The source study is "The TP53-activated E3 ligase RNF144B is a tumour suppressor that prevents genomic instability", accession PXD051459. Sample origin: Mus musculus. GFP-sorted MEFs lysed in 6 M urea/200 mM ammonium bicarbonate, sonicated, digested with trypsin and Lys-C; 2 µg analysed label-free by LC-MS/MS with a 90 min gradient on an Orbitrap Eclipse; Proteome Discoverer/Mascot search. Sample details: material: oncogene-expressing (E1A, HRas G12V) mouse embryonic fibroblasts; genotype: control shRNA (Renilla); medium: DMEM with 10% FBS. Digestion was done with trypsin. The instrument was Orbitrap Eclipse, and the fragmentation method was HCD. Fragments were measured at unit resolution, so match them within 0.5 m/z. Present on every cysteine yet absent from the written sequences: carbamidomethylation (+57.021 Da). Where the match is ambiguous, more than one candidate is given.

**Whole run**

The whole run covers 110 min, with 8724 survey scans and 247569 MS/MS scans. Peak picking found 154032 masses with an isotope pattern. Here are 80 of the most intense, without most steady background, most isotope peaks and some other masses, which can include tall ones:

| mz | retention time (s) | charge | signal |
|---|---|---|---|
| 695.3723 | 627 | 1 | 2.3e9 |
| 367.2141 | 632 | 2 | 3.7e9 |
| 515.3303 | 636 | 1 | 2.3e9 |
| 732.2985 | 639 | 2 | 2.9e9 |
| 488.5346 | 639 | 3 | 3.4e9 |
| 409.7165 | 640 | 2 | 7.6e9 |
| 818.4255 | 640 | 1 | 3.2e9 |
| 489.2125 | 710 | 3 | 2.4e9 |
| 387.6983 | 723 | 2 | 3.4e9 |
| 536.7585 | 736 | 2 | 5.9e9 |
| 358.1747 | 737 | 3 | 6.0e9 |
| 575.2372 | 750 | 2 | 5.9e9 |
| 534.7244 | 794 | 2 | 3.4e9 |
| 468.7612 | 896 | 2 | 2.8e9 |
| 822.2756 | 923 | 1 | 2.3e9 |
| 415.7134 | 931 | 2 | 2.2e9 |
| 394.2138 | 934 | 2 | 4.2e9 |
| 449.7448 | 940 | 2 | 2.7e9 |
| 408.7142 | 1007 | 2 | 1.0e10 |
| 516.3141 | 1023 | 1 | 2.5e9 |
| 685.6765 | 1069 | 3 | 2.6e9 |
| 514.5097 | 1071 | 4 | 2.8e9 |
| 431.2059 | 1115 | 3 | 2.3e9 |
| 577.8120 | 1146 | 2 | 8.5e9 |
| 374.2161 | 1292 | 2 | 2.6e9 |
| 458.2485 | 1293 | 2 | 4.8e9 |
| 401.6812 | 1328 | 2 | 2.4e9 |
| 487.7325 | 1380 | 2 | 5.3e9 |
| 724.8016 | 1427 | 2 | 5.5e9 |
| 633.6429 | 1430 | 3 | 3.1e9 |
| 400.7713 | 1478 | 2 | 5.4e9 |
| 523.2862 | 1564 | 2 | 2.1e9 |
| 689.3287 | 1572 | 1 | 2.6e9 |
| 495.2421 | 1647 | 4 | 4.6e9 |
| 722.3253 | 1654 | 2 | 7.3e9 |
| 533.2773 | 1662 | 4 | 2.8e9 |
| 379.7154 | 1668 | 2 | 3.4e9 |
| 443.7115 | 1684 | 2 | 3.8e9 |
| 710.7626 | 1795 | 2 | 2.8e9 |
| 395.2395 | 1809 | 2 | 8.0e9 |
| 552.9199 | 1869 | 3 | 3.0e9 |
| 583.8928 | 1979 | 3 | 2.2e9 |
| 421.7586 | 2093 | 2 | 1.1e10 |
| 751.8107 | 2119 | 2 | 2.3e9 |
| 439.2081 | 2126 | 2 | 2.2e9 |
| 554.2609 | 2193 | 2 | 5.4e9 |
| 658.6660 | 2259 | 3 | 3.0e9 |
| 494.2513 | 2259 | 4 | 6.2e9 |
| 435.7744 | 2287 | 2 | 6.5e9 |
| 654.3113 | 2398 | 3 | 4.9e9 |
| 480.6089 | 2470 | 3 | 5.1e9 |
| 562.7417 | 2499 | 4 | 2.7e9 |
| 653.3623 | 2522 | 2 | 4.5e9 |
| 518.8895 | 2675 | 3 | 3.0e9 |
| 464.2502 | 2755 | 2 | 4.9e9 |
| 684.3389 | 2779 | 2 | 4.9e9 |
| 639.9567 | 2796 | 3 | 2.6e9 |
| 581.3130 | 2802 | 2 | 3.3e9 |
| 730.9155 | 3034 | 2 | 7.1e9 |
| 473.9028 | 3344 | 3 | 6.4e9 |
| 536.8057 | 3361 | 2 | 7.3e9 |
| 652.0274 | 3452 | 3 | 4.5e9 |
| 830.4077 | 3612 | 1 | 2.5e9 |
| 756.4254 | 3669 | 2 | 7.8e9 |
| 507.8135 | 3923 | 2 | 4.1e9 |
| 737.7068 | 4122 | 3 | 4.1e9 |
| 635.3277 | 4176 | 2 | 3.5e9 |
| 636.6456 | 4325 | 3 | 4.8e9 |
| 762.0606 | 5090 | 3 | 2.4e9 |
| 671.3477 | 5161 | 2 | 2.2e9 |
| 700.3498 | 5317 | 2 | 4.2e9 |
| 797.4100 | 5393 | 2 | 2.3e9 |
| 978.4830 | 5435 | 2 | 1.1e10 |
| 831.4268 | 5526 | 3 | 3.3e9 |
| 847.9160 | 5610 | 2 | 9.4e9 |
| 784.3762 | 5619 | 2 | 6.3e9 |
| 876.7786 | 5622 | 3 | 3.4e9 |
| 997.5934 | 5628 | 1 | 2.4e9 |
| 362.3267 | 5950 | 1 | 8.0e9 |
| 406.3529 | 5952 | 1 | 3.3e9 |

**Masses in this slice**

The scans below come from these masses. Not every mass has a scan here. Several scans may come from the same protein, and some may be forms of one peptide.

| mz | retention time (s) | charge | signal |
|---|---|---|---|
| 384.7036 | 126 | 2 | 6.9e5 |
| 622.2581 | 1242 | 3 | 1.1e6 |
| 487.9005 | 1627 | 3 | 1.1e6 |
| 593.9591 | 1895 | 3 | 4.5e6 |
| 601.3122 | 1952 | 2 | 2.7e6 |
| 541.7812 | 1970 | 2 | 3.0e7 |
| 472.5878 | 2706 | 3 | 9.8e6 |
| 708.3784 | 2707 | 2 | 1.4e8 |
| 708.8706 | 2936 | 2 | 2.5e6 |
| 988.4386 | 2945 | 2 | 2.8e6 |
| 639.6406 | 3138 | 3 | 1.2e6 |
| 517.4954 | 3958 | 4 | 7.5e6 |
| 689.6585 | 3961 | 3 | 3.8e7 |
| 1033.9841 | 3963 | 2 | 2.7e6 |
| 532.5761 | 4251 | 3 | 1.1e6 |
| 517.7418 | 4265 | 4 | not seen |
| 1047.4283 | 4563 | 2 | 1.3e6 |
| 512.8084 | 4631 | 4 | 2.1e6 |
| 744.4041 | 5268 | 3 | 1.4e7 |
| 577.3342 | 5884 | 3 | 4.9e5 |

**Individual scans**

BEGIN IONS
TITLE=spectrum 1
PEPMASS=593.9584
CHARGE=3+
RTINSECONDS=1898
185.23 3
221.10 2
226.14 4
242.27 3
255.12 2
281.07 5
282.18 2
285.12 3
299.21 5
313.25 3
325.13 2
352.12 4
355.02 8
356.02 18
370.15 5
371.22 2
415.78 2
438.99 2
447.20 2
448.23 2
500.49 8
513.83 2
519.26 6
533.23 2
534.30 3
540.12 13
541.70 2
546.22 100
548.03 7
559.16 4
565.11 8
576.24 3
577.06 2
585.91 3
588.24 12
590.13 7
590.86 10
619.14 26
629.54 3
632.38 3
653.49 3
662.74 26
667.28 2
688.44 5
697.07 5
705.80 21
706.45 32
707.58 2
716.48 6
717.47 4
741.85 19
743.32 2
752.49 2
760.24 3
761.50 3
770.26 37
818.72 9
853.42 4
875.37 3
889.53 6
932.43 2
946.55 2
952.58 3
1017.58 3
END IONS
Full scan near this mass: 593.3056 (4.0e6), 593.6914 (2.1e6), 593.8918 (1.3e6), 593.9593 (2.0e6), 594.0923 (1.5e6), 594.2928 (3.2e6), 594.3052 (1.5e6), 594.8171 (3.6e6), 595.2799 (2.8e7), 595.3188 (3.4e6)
Putative peptide: SGPGASSGPGGDHSELIVR (0.99)
Protein: Elongation factor 1-delta (Eef1d, P57776)
Ion assignments: b3 242.27 | b4 299.21 | b5 370.15 | y4 500.49 | y17-H2O 3+ 540.12 | y17 3+ 546.22 | y18 3+ 565.11 | prec-H2O 3+ 588.24 | y12 2+ 619.14 | y5 629.54 | y13 2+ 662.74 | y14 2+ 705.80 | y6 716.48 | y15 2+ 741.85 | y16 2+ 770.26 | y17 2+ 818.72 | y7 853.42

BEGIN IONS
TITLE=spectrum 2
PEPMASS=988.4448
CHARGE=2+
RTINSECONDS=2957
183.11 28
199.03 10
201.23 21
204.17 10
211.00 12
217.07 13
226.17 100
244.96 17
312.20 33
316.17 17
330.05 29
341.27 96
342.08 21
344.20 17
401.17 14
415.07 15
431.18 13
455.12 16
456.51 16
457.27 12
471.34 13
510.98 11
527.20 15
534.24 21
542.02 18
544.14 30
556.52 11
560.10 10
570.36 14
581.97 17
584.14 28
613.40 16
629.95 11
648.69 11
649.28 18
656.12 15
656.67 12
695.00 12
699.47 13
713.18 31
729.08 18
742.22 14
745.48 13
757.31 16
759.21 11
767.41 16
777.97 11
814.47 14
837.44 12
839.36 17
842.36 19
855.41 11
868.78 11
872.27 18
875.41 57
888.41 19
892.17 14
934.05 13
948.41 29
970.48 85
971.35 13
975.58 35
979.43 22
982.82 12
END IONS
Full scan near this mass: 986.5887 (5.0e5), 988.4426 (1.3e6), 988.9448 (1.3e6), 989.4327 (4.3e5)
Putative peptide: LSEVDEAQESTMEADPKP (0.99)
Protein: THO complex subunit 7 homolog (Thoc7, Q7TMY4)
Ion assignments: b2-H2O 183.11 | b2 201.23 | y2-H2O 226.17 | b3-H2O 312.20 | b3 330.05 | y3 341.27 | a4 401.17 | y5 527.20 | b5 544.14 | y6 656.12 | b8-NH3 855.41 | b8 872.27 | y8 888.41 | y9 975.58 | prec-H2O 2+ 979.43

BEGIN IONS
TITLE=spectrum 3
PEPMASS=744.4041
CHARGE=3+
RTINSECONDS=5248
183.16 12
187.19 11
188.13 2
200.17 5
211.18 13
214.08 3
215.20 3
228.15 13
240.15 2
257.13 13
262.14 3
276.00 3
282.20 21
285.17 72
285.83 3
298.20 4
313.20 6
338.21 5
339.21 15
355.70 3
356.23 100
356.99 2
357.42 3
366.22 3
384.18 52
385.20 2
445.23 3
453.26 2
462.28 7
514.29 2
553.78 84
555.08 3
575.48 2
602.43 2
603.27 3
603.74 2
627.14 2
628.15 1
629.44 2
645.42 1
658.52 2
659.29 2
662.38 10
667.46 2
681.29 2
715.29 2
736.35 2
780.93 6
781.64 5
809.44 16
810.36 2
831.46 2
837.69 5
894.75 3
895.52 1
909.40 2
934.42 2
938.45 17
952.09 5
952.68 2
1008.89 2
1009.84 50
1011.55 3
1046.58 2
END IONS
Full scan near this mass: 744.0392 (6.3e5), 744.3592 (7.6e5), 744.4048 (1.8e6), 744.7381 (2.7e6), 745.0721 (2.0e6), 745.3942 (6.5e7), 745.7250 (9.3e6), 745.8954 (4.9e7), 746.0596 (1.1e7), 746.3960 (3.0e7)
Putative peptide: RGAASAEVFLAAGYGVLFLYR (0.85)
Protein: Phosphopantothenate--cysteine ligase (Ppcs, Q8VDG5)
Ion assignments: b2 214.08 | a3 257.13 | b3 285.17 | b4-NH3 339.21 | b4 356.23 | b9 2+ 445.23 | y17 2+ or b19-H2O 2+ 938.45 | y19 2+ 1009.84

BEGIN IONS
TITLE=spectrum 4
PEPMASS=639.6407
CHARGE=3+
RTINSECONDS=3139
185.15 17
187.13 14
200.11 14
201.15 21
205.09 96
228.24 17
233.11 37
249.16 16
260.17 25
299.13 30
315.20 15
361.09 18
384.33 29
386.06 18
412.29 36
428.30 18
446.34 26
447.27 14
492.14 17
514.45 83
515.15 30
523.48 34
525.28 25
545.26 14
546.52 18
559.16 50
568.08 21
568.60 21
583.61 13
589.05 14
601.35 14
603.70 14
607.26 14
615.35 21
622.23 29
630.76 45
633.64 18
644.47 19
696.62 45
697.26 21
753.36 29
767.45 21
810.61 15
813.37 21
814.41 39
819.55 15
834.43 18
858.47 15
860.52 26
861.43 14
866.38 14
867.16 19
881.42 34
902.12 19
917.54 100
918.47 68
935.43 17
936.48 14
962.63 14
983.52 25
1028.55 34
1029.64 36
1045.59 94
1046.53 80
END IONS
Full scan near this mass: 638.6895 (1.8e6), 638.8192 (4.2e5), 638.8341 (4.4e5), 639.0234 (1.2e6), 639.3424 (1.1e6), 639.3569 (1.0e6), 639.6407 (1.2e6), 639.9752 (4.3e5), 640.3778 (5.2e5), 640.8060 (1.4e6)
Putative peptide: PSNILYMDESAHPDSIK (0.99)
Protein: Ribosomal protein S6 kinase alpha-6 (Rps6ka6, Q7TPS0)
Ion assignments: b2 185.15 | y2 260.17 | b3 299.13 | b4 412.29 | y9 2+ 492.14 | b9-H2O 2+ 523.48 | b5 525.28 | y5 559.16 | y11 2+ 615.35 | prec-H2O 3+ 633.64 | y12 2+ 697.26 | y13 2+ 753.36 | y7 767.45 | b7 819.55 | y15 2+ 867.16 | y9 983.52

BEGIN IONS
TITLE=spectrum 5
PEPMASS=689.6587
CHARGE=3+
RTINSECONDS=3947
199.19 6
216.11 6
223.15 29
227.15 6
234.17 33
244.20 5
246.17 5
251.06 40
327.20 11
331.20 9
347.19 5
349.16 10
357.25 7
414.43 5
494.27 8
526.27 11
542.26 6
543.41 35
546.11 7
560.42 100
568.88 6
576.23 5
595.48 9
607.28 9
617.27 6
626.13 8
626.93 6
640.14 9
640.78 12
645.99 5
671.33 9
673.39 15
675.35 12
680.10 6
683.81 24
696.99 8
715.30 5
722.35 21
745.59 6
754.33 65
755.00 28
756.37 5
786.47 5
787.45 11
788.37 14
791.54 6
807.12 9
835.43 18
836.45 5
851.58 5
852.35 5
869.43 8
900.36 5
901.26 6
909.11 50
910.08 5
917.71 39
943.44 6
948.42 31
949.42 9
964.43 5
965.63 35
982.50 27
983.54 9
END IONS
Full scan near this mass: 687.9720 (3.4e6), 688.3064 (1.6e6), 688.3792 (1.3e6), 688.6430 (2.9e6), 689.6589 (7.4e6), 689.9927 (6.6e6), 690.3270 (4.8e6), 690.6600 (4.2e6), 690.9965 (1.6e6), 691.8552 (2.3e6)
Putative peptide: HLNEIDLFHCIDPNDSK (0.99)
Protein: Prostaglandin E synthase 3 (Ptges3, Q9R0Q7)
Ion assignments: y2-H2O 216.11 | a2 223.15 | y2 234.17 | b2 251.06 | y3-H2O 331.20 | b3-H2O 347.19 | y3 349.16 | b4 494.27 | y5-H2O 542.26 | y9 2+ 543.41 | b9 2+ or y5 560.42 | b5 607.28 | b10 2+ 640.78 | y11 2+ 673.39 | y6 675.35 | prec-H2O 3+ 683.81 | b11 2+ 696.99 | b6 722.35 | b12 2+ 754.33 | y13 2+ 787.45 | y7 788.37 | b7 835.43 | b7 iso1 836.45 | y15 2+ 909.11 | b15 2+ 917.71 | y8 948.42 | y8 iso1 949.42 | y16 2+ 965.63 | b8 982.50 | b8 iso1 983.54

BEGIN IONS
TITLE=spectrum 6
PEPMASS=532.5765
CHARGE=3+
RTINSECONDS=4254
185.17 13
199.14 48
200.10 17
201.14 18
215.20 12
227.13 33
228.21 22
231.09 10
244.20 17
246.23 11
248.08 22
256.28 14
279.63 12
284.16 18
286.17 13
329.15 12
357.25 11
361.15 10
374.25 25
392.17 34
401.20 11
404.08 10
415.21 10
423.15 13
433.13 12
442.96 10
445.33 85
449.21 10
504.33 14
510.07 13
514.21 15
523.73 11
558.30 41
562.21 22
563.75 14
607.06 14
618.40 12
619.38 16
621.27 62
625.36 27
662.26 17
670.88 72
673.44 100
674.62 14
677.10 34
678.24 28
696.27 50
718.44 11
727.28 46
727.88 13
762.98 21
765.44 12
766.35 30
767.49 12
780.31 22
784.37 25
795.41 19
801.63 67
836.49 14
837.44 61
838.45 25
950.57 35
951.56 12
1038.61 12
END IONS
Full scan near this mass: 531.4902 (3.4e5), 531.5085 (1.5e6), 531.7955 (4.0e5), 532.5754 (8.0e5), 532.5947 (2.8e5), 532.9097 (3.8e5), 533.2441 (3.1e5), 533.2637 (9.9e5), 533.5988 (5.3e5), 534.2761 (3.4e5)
Putative peptide: SCFDDAVQDIAQAR (0.99)
Protein: Kelch domain-containing protein 4 (Klhdc4, Q921I2)
Ion assignments: y2 246.23 | b2 248.08 | y3-NH3 357.25 | y3 374.25 | y7 2+ 401.20 | y4 445.33 | y5 558.30 | b5 625.36 | y6 673.44 | y6 iso1 674.62 | b6 696.27 | b7 795.41

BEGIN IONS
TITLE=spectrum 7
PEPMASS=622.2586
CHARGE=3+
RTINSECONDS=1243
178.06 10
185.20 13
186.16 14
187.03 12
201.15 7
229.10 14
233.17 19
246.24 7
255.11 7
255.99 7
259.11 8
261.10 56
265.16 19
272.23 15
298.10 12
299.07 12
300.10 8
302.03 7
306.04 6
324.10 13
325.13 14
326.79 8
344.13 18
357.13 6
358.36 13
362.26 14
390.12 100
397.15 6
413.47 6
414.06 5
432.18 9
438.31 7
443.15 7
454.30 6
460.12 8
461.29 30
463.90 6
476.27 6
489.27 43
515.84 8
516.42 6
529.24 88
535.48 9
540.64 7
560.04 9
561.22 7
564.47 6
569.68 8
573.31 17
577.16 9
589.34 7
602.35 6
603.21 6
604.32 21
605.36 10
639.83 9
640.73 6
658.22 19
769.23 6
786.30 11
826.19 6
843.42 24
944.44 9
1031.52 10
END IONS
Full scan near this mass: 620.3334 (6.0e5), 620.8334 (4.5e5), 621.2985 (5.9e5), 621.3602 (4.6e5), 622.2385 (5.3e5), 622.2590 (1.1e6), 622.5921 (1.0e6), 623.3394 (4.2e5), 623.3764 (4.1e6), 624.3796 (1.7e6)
Putative peptide: ADDSASEASSTGQEPCPR (0.99)
Protein: Kelch domain-containing protein 4 (Klhdc4, Q921I2)
Ion assignments: y2-NH3 255.11 | y4 2+ 265.16 | y2 272.23 | b3 302.03 | y3 432.18 | b5 460.12 | b10 2+ 461.29 | y9 2+ 516.42 | y4 529.24 | y10 2+ 560.04 | b13 2+ 604.32 | y5 or b7-H2O 658.22 | y6 786.30 | y7 843.42 | y8 944.44 | y9 1031.52

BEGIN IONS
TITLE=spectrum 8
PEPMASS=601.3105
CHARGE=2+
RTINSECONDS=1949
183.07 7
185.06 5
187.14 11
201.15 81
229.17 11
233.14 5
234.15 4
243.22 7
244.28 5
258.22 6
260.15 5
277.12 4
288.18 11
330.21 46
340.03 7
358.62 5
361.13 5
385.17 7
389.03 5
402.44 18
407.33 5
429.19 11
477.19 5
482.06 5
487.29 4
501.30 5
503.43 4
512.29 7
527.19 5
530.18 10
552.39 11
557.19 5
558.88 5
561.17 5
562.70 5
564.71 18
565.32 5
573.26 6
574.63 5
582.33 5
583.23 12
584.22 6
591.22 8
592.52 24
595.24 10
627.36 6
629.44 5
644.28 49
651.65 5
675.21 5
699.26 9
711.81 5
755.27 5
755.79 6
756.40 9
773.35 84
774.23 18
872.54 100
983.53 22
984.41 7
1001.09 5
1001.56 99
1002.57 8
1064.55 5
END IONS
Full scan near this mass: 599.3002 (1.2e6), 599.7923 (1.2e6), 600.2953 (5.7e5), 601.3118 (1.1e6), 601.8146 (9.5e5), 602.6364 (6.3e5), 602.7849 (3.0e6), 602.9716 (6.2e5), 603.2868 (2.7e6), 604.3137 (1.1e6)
Putative peptide: SLEVENQNLR (0.99)
Protein: Elongation factor 1-delta (Eef1d, P57776)
Ion assignments: b2-H2O 183.07 | b2 201.15 | y2 288.18 | b3 330.21 | y3-NH3 385.17 | y3 402.44 | b4 429.19 | y8 2+ 501.30 | y4-H2O 512.29 | y4 530.18 | prec-H2O 2+ 592.52 | y5-NH3 627.36 | y5 644.28 | y6-NH3 756.40 | y6 773.35 | y6 iso1 774.23 | y7 872.54 | y8-H2O 983.53 | y8 1001.56 | y8 iso1 1002.57

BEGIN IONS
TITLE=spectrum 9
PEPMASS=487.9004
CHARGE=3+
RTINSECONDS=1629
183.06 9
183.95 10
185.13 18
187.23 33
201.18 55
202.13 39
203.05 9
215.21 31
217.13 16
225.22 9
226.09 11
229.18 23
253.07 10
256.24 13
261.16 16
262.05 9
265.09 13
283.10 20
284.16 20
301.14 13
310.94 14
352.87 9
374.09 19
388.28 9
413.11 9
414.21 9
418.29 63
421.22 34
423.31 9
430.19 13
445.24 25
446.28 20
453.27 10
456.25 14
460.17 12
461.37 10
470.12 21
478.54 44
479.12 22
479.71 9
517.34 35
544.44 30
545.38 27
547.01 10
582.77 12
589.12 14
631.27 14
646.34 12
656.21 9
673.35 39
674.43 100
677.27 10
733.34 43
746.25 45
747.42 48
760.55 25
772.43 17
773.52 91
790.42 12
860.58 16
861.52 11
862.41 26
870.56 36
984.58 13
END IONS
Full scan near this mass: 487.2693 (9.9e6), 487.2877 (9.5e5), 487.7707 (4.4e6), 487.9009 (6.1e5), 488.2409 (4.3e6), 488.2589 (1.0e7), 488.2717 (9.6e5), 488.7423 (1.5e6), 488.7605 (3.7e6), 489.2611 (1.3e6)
Putative peptide: NSLSSNSGNKN[Deamidated]GGPK (0.85); else NSLSSNSGN[Deamidated]KNGGPK (0.10)
Protein: Sciellin (Scel, Q9EQG3)
Ion assignments for the first candidate: b2-NH3 185.13 | y2-H2O 226.09 | y3-H2O 283.10 | y3 301.14 | y13 3+ or y9-H2O 2+ 421.22 | y9 2+ 430.19 | y5-NH3 456.25 | y13 2+ 631.27 | y14 2+ 674.43 | b8 747.42 | y8 772.43

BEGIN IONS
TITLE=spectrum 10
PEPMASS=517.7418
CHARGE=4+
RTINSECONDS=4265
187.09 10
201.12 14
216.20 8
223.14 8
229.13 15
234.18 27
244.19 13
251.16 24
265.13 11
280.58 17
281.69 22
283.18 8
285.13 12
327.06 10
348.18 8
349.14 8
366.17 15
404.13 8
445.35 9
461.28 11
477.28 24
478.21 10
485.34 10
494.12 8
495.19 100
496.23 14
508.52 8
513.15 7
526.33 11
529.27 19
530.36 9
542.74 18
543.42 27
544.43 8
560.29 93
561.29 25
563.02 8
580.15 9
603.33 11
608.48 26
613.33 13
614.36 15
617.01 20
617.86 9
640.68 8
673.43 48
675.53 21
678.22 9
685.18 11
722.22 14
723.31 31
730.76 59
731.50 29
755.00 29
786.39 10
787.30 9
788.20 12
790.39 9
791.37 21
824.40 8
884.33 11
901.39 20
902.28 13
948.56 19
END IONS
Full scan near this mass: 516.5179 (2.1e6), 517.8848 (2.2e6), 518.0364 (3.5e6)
Relative to scan 5, the neutral mass is about 0.98 Da heavier. Shared peaks include that scan's b2, b10 2+, y2, y8, y9 2+ and y11 2+.
Putative peptide: HLN[Deamidated]EIDLFHCIDPNDSK (0.98)
Protein: Prostaglandin E synthase 3 (Ptges3, Q9R0Q7)
Ion assignments: y2-H2O 216.20 | a2 223.14 | y2 234.18 | b2 251.16 | b3-H2O 348.18 | b3 366.17 | b4 495.19 | b4 iso1 496.23 | y9 2+ 543.42 | y5 560.29 | y5 iso1 561.29 | y10 2+ 617.01 | b10 2+ 640.68 | y11 2+ 673.43 | b6 723.31 | y12 2+ 730.76 | b12 2+ 755.00 | y8 948.56

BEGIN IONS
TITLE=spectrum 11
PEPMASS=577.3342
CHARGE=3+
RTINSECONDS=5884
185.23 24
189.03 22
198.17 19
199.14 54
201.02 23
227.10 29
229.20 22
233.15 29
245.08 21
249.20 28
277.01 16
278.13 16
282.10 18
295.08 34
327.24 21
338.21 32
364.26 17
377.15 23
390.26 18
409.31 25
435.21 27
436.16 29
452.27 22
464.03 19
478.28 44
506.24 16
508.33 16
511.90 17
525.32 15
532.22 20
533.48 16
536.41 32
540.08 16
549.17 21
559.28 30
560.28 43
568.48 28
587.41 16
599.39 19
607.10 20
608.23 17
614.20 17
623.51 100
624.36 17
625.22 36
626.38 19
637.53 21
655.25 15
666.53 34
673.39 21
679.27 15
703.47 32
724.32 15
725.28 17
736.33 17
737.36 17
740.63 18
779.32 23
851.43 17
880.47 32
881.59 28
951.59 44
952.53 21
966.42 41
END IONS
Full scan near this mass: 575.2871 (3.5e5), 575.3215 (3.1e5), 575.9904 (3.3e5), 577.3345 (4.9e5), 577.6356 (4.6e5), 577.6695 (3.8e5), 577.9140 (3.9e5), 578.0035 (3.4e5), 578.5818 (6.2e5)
Putative peptide: ILLYYIAGSLSTLFR (0.99)
Protein: Histone acetyltransferase type B catalytic subunit (Hat1, Q8BY71)
Ion assignments: a2 199.14 | b2 227.10 | y3 435.21 | y4 536.41 | y5 623.51 | y5 iso1 624.36 | b5 666.53 | y6 736.33 | b6 779.32 | y8 880.47 | y9 951.59 | y9 iso1 952.53

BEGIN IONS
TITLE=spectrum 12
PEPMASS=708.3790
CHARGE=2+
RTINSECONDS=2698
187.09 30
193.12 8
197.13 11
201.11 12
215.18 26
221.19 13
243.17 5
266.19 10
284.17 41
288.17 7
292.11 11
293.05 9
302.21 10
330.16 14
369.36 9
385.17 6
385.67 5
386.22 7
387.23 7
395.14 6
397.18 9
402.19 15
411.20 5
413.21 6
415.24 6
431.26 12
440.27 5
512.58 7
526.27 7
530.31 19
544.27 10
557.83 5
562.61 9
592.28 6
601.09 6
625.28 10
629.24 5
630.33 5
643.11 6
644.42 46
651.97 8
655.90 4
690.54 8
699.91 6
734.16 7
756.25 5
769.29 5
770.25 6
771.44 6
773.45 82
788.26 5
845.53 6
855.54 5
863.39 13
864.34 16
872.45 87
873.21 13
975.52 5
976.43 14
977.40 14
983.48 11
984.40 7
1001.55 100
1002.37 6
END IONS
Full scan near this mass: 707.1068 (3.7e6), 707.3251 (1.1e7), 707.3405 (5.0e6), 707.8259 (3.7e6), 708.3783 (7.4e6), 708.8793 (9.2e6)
Compared with scan 8, the neutral mass is about 214.14 Da heavier. The peaks in common include that scan's y2, y3, y4, y5, y6, y7 and y8. Shifted by that mass: that scan's b2 to 415.24 (b4 here), b3 to 544.27 (b5 here).
Putative peptide: ITSLEVENQNLR (0.99)
Protein: Elongation factor 1-delta (Eef1d, P57776)
Ion assignments: a2 187.09 | b2-H2O 197.13 | b2 215.18 | b3-H2O 284.17 | y2 288.17 | b3 302.21 | y3-NH3 385.17 | b4-H2O 397.18 | y3 402.19 | b4 415.24 | b5-H2O 526.27 | y4 530.31 | b5 544.27 | y9 2+ 557.83 | y5 644.42 | y11 2+ 651.97 | y6 773.45 | y7-NH3 855.54 | y7 872.45 | y8-H2O 983.48 | y8-H2O iso1 984.40 | y8 1001.55 | y8 iso1 1002.37

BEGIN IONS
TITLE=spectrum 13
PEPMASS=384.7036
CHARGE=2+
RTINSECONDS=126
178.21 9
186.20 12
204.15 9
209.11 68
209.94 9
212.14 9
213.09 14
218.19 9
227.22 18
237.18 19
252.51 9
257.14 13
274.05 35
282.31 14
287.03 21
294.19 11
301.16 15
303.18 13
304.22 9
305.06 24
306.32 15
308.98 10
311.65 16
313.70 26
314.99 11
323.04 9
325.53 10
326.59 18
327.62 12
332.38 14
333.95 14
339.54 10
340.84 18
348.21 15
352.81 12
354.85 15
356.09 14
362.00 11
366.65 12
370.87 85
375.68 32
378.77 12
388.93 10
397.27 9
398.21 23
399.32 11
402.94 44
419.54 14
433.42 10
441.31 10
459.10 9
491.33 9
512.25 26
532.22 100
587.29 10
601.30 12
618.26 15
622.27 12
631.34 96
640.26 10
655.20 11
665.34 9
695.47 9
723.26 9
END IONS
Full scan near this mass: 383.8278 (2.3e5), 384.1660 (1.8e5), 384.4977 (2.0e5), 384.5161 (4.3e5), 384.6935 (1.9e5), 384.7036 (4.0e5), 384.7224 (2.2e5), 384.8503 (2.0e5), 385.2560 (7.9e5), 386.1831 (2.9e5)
Putative peptide: AGQGGPPGK (0.99)
Protein: Ribosomal RNA processing protein 1 homolog A (Rrp1, P56183)
Ion assignments: y2 204.15 | b3 257.14 | y3 301.16 | prec-H2O 2+ 375.68 | y4 398.21 | y6 512.25 | b8 622.27 | y7 640.26

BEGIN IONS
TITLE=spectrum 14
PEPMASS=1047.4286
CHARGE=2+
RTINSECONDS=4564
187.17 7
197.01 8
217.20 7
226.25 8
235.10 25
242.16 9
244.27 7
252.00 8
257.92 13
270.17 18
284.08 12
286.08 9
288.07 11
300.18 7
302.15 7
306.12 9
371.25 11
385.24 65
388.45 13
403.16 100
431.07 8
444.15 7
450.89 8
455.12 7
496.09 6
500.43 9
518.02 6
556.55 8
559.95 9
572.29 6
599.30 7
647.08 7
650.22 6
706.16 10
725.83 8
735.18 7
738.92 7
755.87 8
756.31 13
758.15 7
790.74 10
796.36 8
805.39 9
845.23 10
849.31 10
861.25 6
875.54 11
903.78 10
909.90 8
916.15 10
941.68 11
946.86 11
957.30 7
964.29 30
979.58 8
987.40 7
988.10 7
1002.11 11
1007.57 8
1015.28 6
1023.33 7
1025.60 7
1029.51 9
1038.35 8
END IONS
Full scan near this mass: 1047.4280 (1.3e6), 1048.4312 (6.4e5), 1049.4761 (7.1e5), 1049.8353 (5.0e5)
Putative peptide: PVPGFEECEDEVTSDPATD (0.99)
Protein: Protein farnesyltransferase subunit beta (Fntb, Q8K2I1)
Ion assignments: b2 197.01 | y2 235.10 | y3-H2O 288.07 | y3 306.12 | y4-H2O 385.24 | y4 403.16 | a6 599.30 | y7 706.16 | b7 756.31 | y8 805.39 | prec-H2O 2+ 1038.35

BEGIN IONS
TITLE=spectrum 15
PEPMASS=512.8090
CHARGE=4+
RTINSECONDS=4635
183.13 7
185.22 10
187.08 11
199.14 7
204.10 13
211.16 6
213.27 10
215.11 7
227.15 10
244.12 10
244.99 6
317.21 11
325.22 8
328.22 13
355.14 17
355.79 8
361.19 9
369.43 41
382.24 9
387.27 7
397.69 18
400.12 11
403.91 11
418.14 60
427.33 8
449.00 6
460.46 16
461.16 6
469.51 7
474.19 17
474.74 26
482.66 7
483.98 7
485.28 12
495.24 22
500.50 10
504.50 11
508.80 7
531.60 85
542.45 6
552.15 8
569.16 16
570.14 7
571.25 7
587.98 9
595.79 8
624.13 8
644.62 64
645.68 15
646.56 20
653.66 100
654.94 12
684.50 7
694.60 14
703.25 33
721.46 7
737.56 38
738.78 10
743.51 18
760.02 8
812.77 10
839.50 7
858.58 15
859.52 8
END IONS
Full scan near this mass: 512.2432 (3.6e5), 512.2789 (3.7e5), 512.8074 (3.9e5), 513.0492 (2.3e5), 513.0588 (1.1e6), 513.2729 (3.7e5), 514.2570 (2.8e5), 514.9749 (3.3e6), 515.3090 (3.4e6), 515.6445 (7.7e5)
Putative peptide: RKPEIIPLNEDVLLTLGK (0.99)
Protein: Centromere protein K (Cenpk, Q9ESN5)
Ion assignments: y2-NH3 187.08 | y2 204.10 | y3 317.21 | b6 2+ 369.43 | b3 382.24 | y4 or b7 2+ 418.14 | b9 2+ or y5 531.60 | b10 2+ 595.79 | y6 644.62 | y6 iso1 645.68 | b11 2+ 653.66 | b12 2+ 703.25 | b6 737.56 | y7 743.51 | y8 858.58 | y8 iso1 859.52

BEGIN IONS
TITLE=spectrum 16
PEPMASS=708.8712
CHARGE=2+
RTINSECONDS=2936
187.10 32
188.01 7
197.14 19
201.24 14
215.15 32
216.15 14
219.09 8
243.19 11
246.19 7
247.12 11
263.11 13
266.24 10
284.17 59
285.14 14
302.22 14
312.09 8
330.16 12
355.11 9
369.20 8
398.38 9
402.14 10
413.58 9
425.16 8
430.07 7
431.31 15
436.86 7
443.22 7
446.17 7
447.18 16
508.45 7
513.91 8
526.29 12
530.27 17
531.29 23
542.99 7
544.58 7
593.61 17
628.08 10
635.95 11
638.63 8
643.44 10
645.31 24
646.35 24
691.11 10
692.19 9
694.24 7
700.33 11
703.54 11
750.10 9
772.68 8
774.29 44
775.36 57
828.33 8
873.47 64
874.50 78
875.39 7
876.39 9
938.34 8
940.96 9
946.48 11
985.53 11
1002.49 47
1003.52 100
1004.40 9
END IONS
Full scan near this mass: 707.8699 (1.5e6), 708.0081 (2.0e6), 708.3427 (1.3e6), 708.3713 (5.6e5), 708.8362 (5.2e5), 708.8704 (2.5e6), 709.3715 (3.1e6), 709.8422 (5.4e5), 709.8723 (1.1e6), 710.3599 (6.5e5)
Against scan 12, the neutral mass is about 0.98 Da heavier. Recurring here: scan 12's b2, b3, y3 and y4.
Putative peptide: ITSLEVEN[Deamidated]QNLR (0.75); else ITSLEVENQ[Deamidated]NLR (0.20)
Protein: Elongation factor 1-delta (Eef1d, P57776)
Ion assignments for the first candidate: a2 187.10 | b2-H2O 197.14 | b2 215.15 | b3-H2O 284.17 | b3 302.22 | y3 402.14 | b5-H2O 526.29 | y4 530.27 | b6 643.44 | y5 645.31 | y6 774.29 | y7 873.47 | y8 1002.49

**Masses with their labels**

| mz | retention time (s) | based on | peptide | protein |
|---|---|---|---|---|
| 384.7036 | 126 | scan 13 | AGQGGPPGK | Rrp1 |
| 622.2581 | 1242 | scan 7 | ADDSASEASSTGQEPCPR | Klhdc4 |
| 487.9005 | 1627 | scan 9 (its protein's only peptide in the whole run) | NSLSSNSGNKN[Deamidated]GGPK (site uncertain) | Scel (rests on one peptide) |
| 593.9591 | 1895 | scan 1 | SGPGASSGPGGDHSELIVR | Eef1d |
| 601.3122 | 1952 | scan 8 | SLEVENQNLR | Eef1d |
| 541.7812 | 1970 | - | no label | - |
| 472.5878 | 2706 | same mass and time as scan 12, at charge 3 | ITSLEVENQNLR | Eef1d |
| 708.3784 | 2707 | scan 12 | ITSLEVENQNLR | Eef1d |
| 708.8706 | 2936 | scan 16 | ITSLEVEN[Deamidated]QNLR (site uncertain) | Eef1d |
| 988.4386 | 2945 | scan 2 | LSEVDEAQESTMEADPKP | Thoc7 |
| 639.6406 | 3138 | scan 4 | PSNILYMDESAHPDSIK | Rps6ka6 |
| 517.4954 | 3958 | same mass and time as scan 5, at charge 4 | HLNEIDLFHCIDPNDSK | Ptges3 |
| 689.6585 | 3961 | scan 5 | HLNEIDLFHCIDPNDSK | Ptges3 |
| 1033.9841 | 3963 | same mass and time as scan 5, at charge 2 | HLNEIDLFHCIDPNDSK | Ptges3 |
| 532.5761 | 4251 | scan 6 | SCFDDAVQDIAQAR | Klhdc4 |
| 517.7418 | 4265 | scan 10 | HLN[Deamidated]EIDLFHCIDPNDSK | Ptges3 |
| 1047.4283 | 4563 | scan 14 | PVPGFEECEDEVTSDPATD | Fntb |
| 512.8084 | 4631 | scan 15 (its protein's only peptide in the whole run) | RKPEIIPLNEDVLLTLGK | Cenpk (rests on one peptide) |
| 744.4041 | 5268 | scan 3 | RGAASAEVFLAAGYGVLFLYR | Ppcs |
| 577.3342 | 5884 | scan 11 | ILLYYIAGSLSTLFR | Hat1 |

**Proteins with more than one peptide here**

- Scans 1, 8, 12 and 16: 3 peptides of Elongation factor 1-delta (Eef1d, P57776). These scans cover residues 65-95 of its 281 residues.
- Scans 6 and 7: 2 peptides of Kelch domain-containing protein 4 (Klhdc4, Q921I2). These scans cover residues 415-432 and 570-583 of its 584 residues.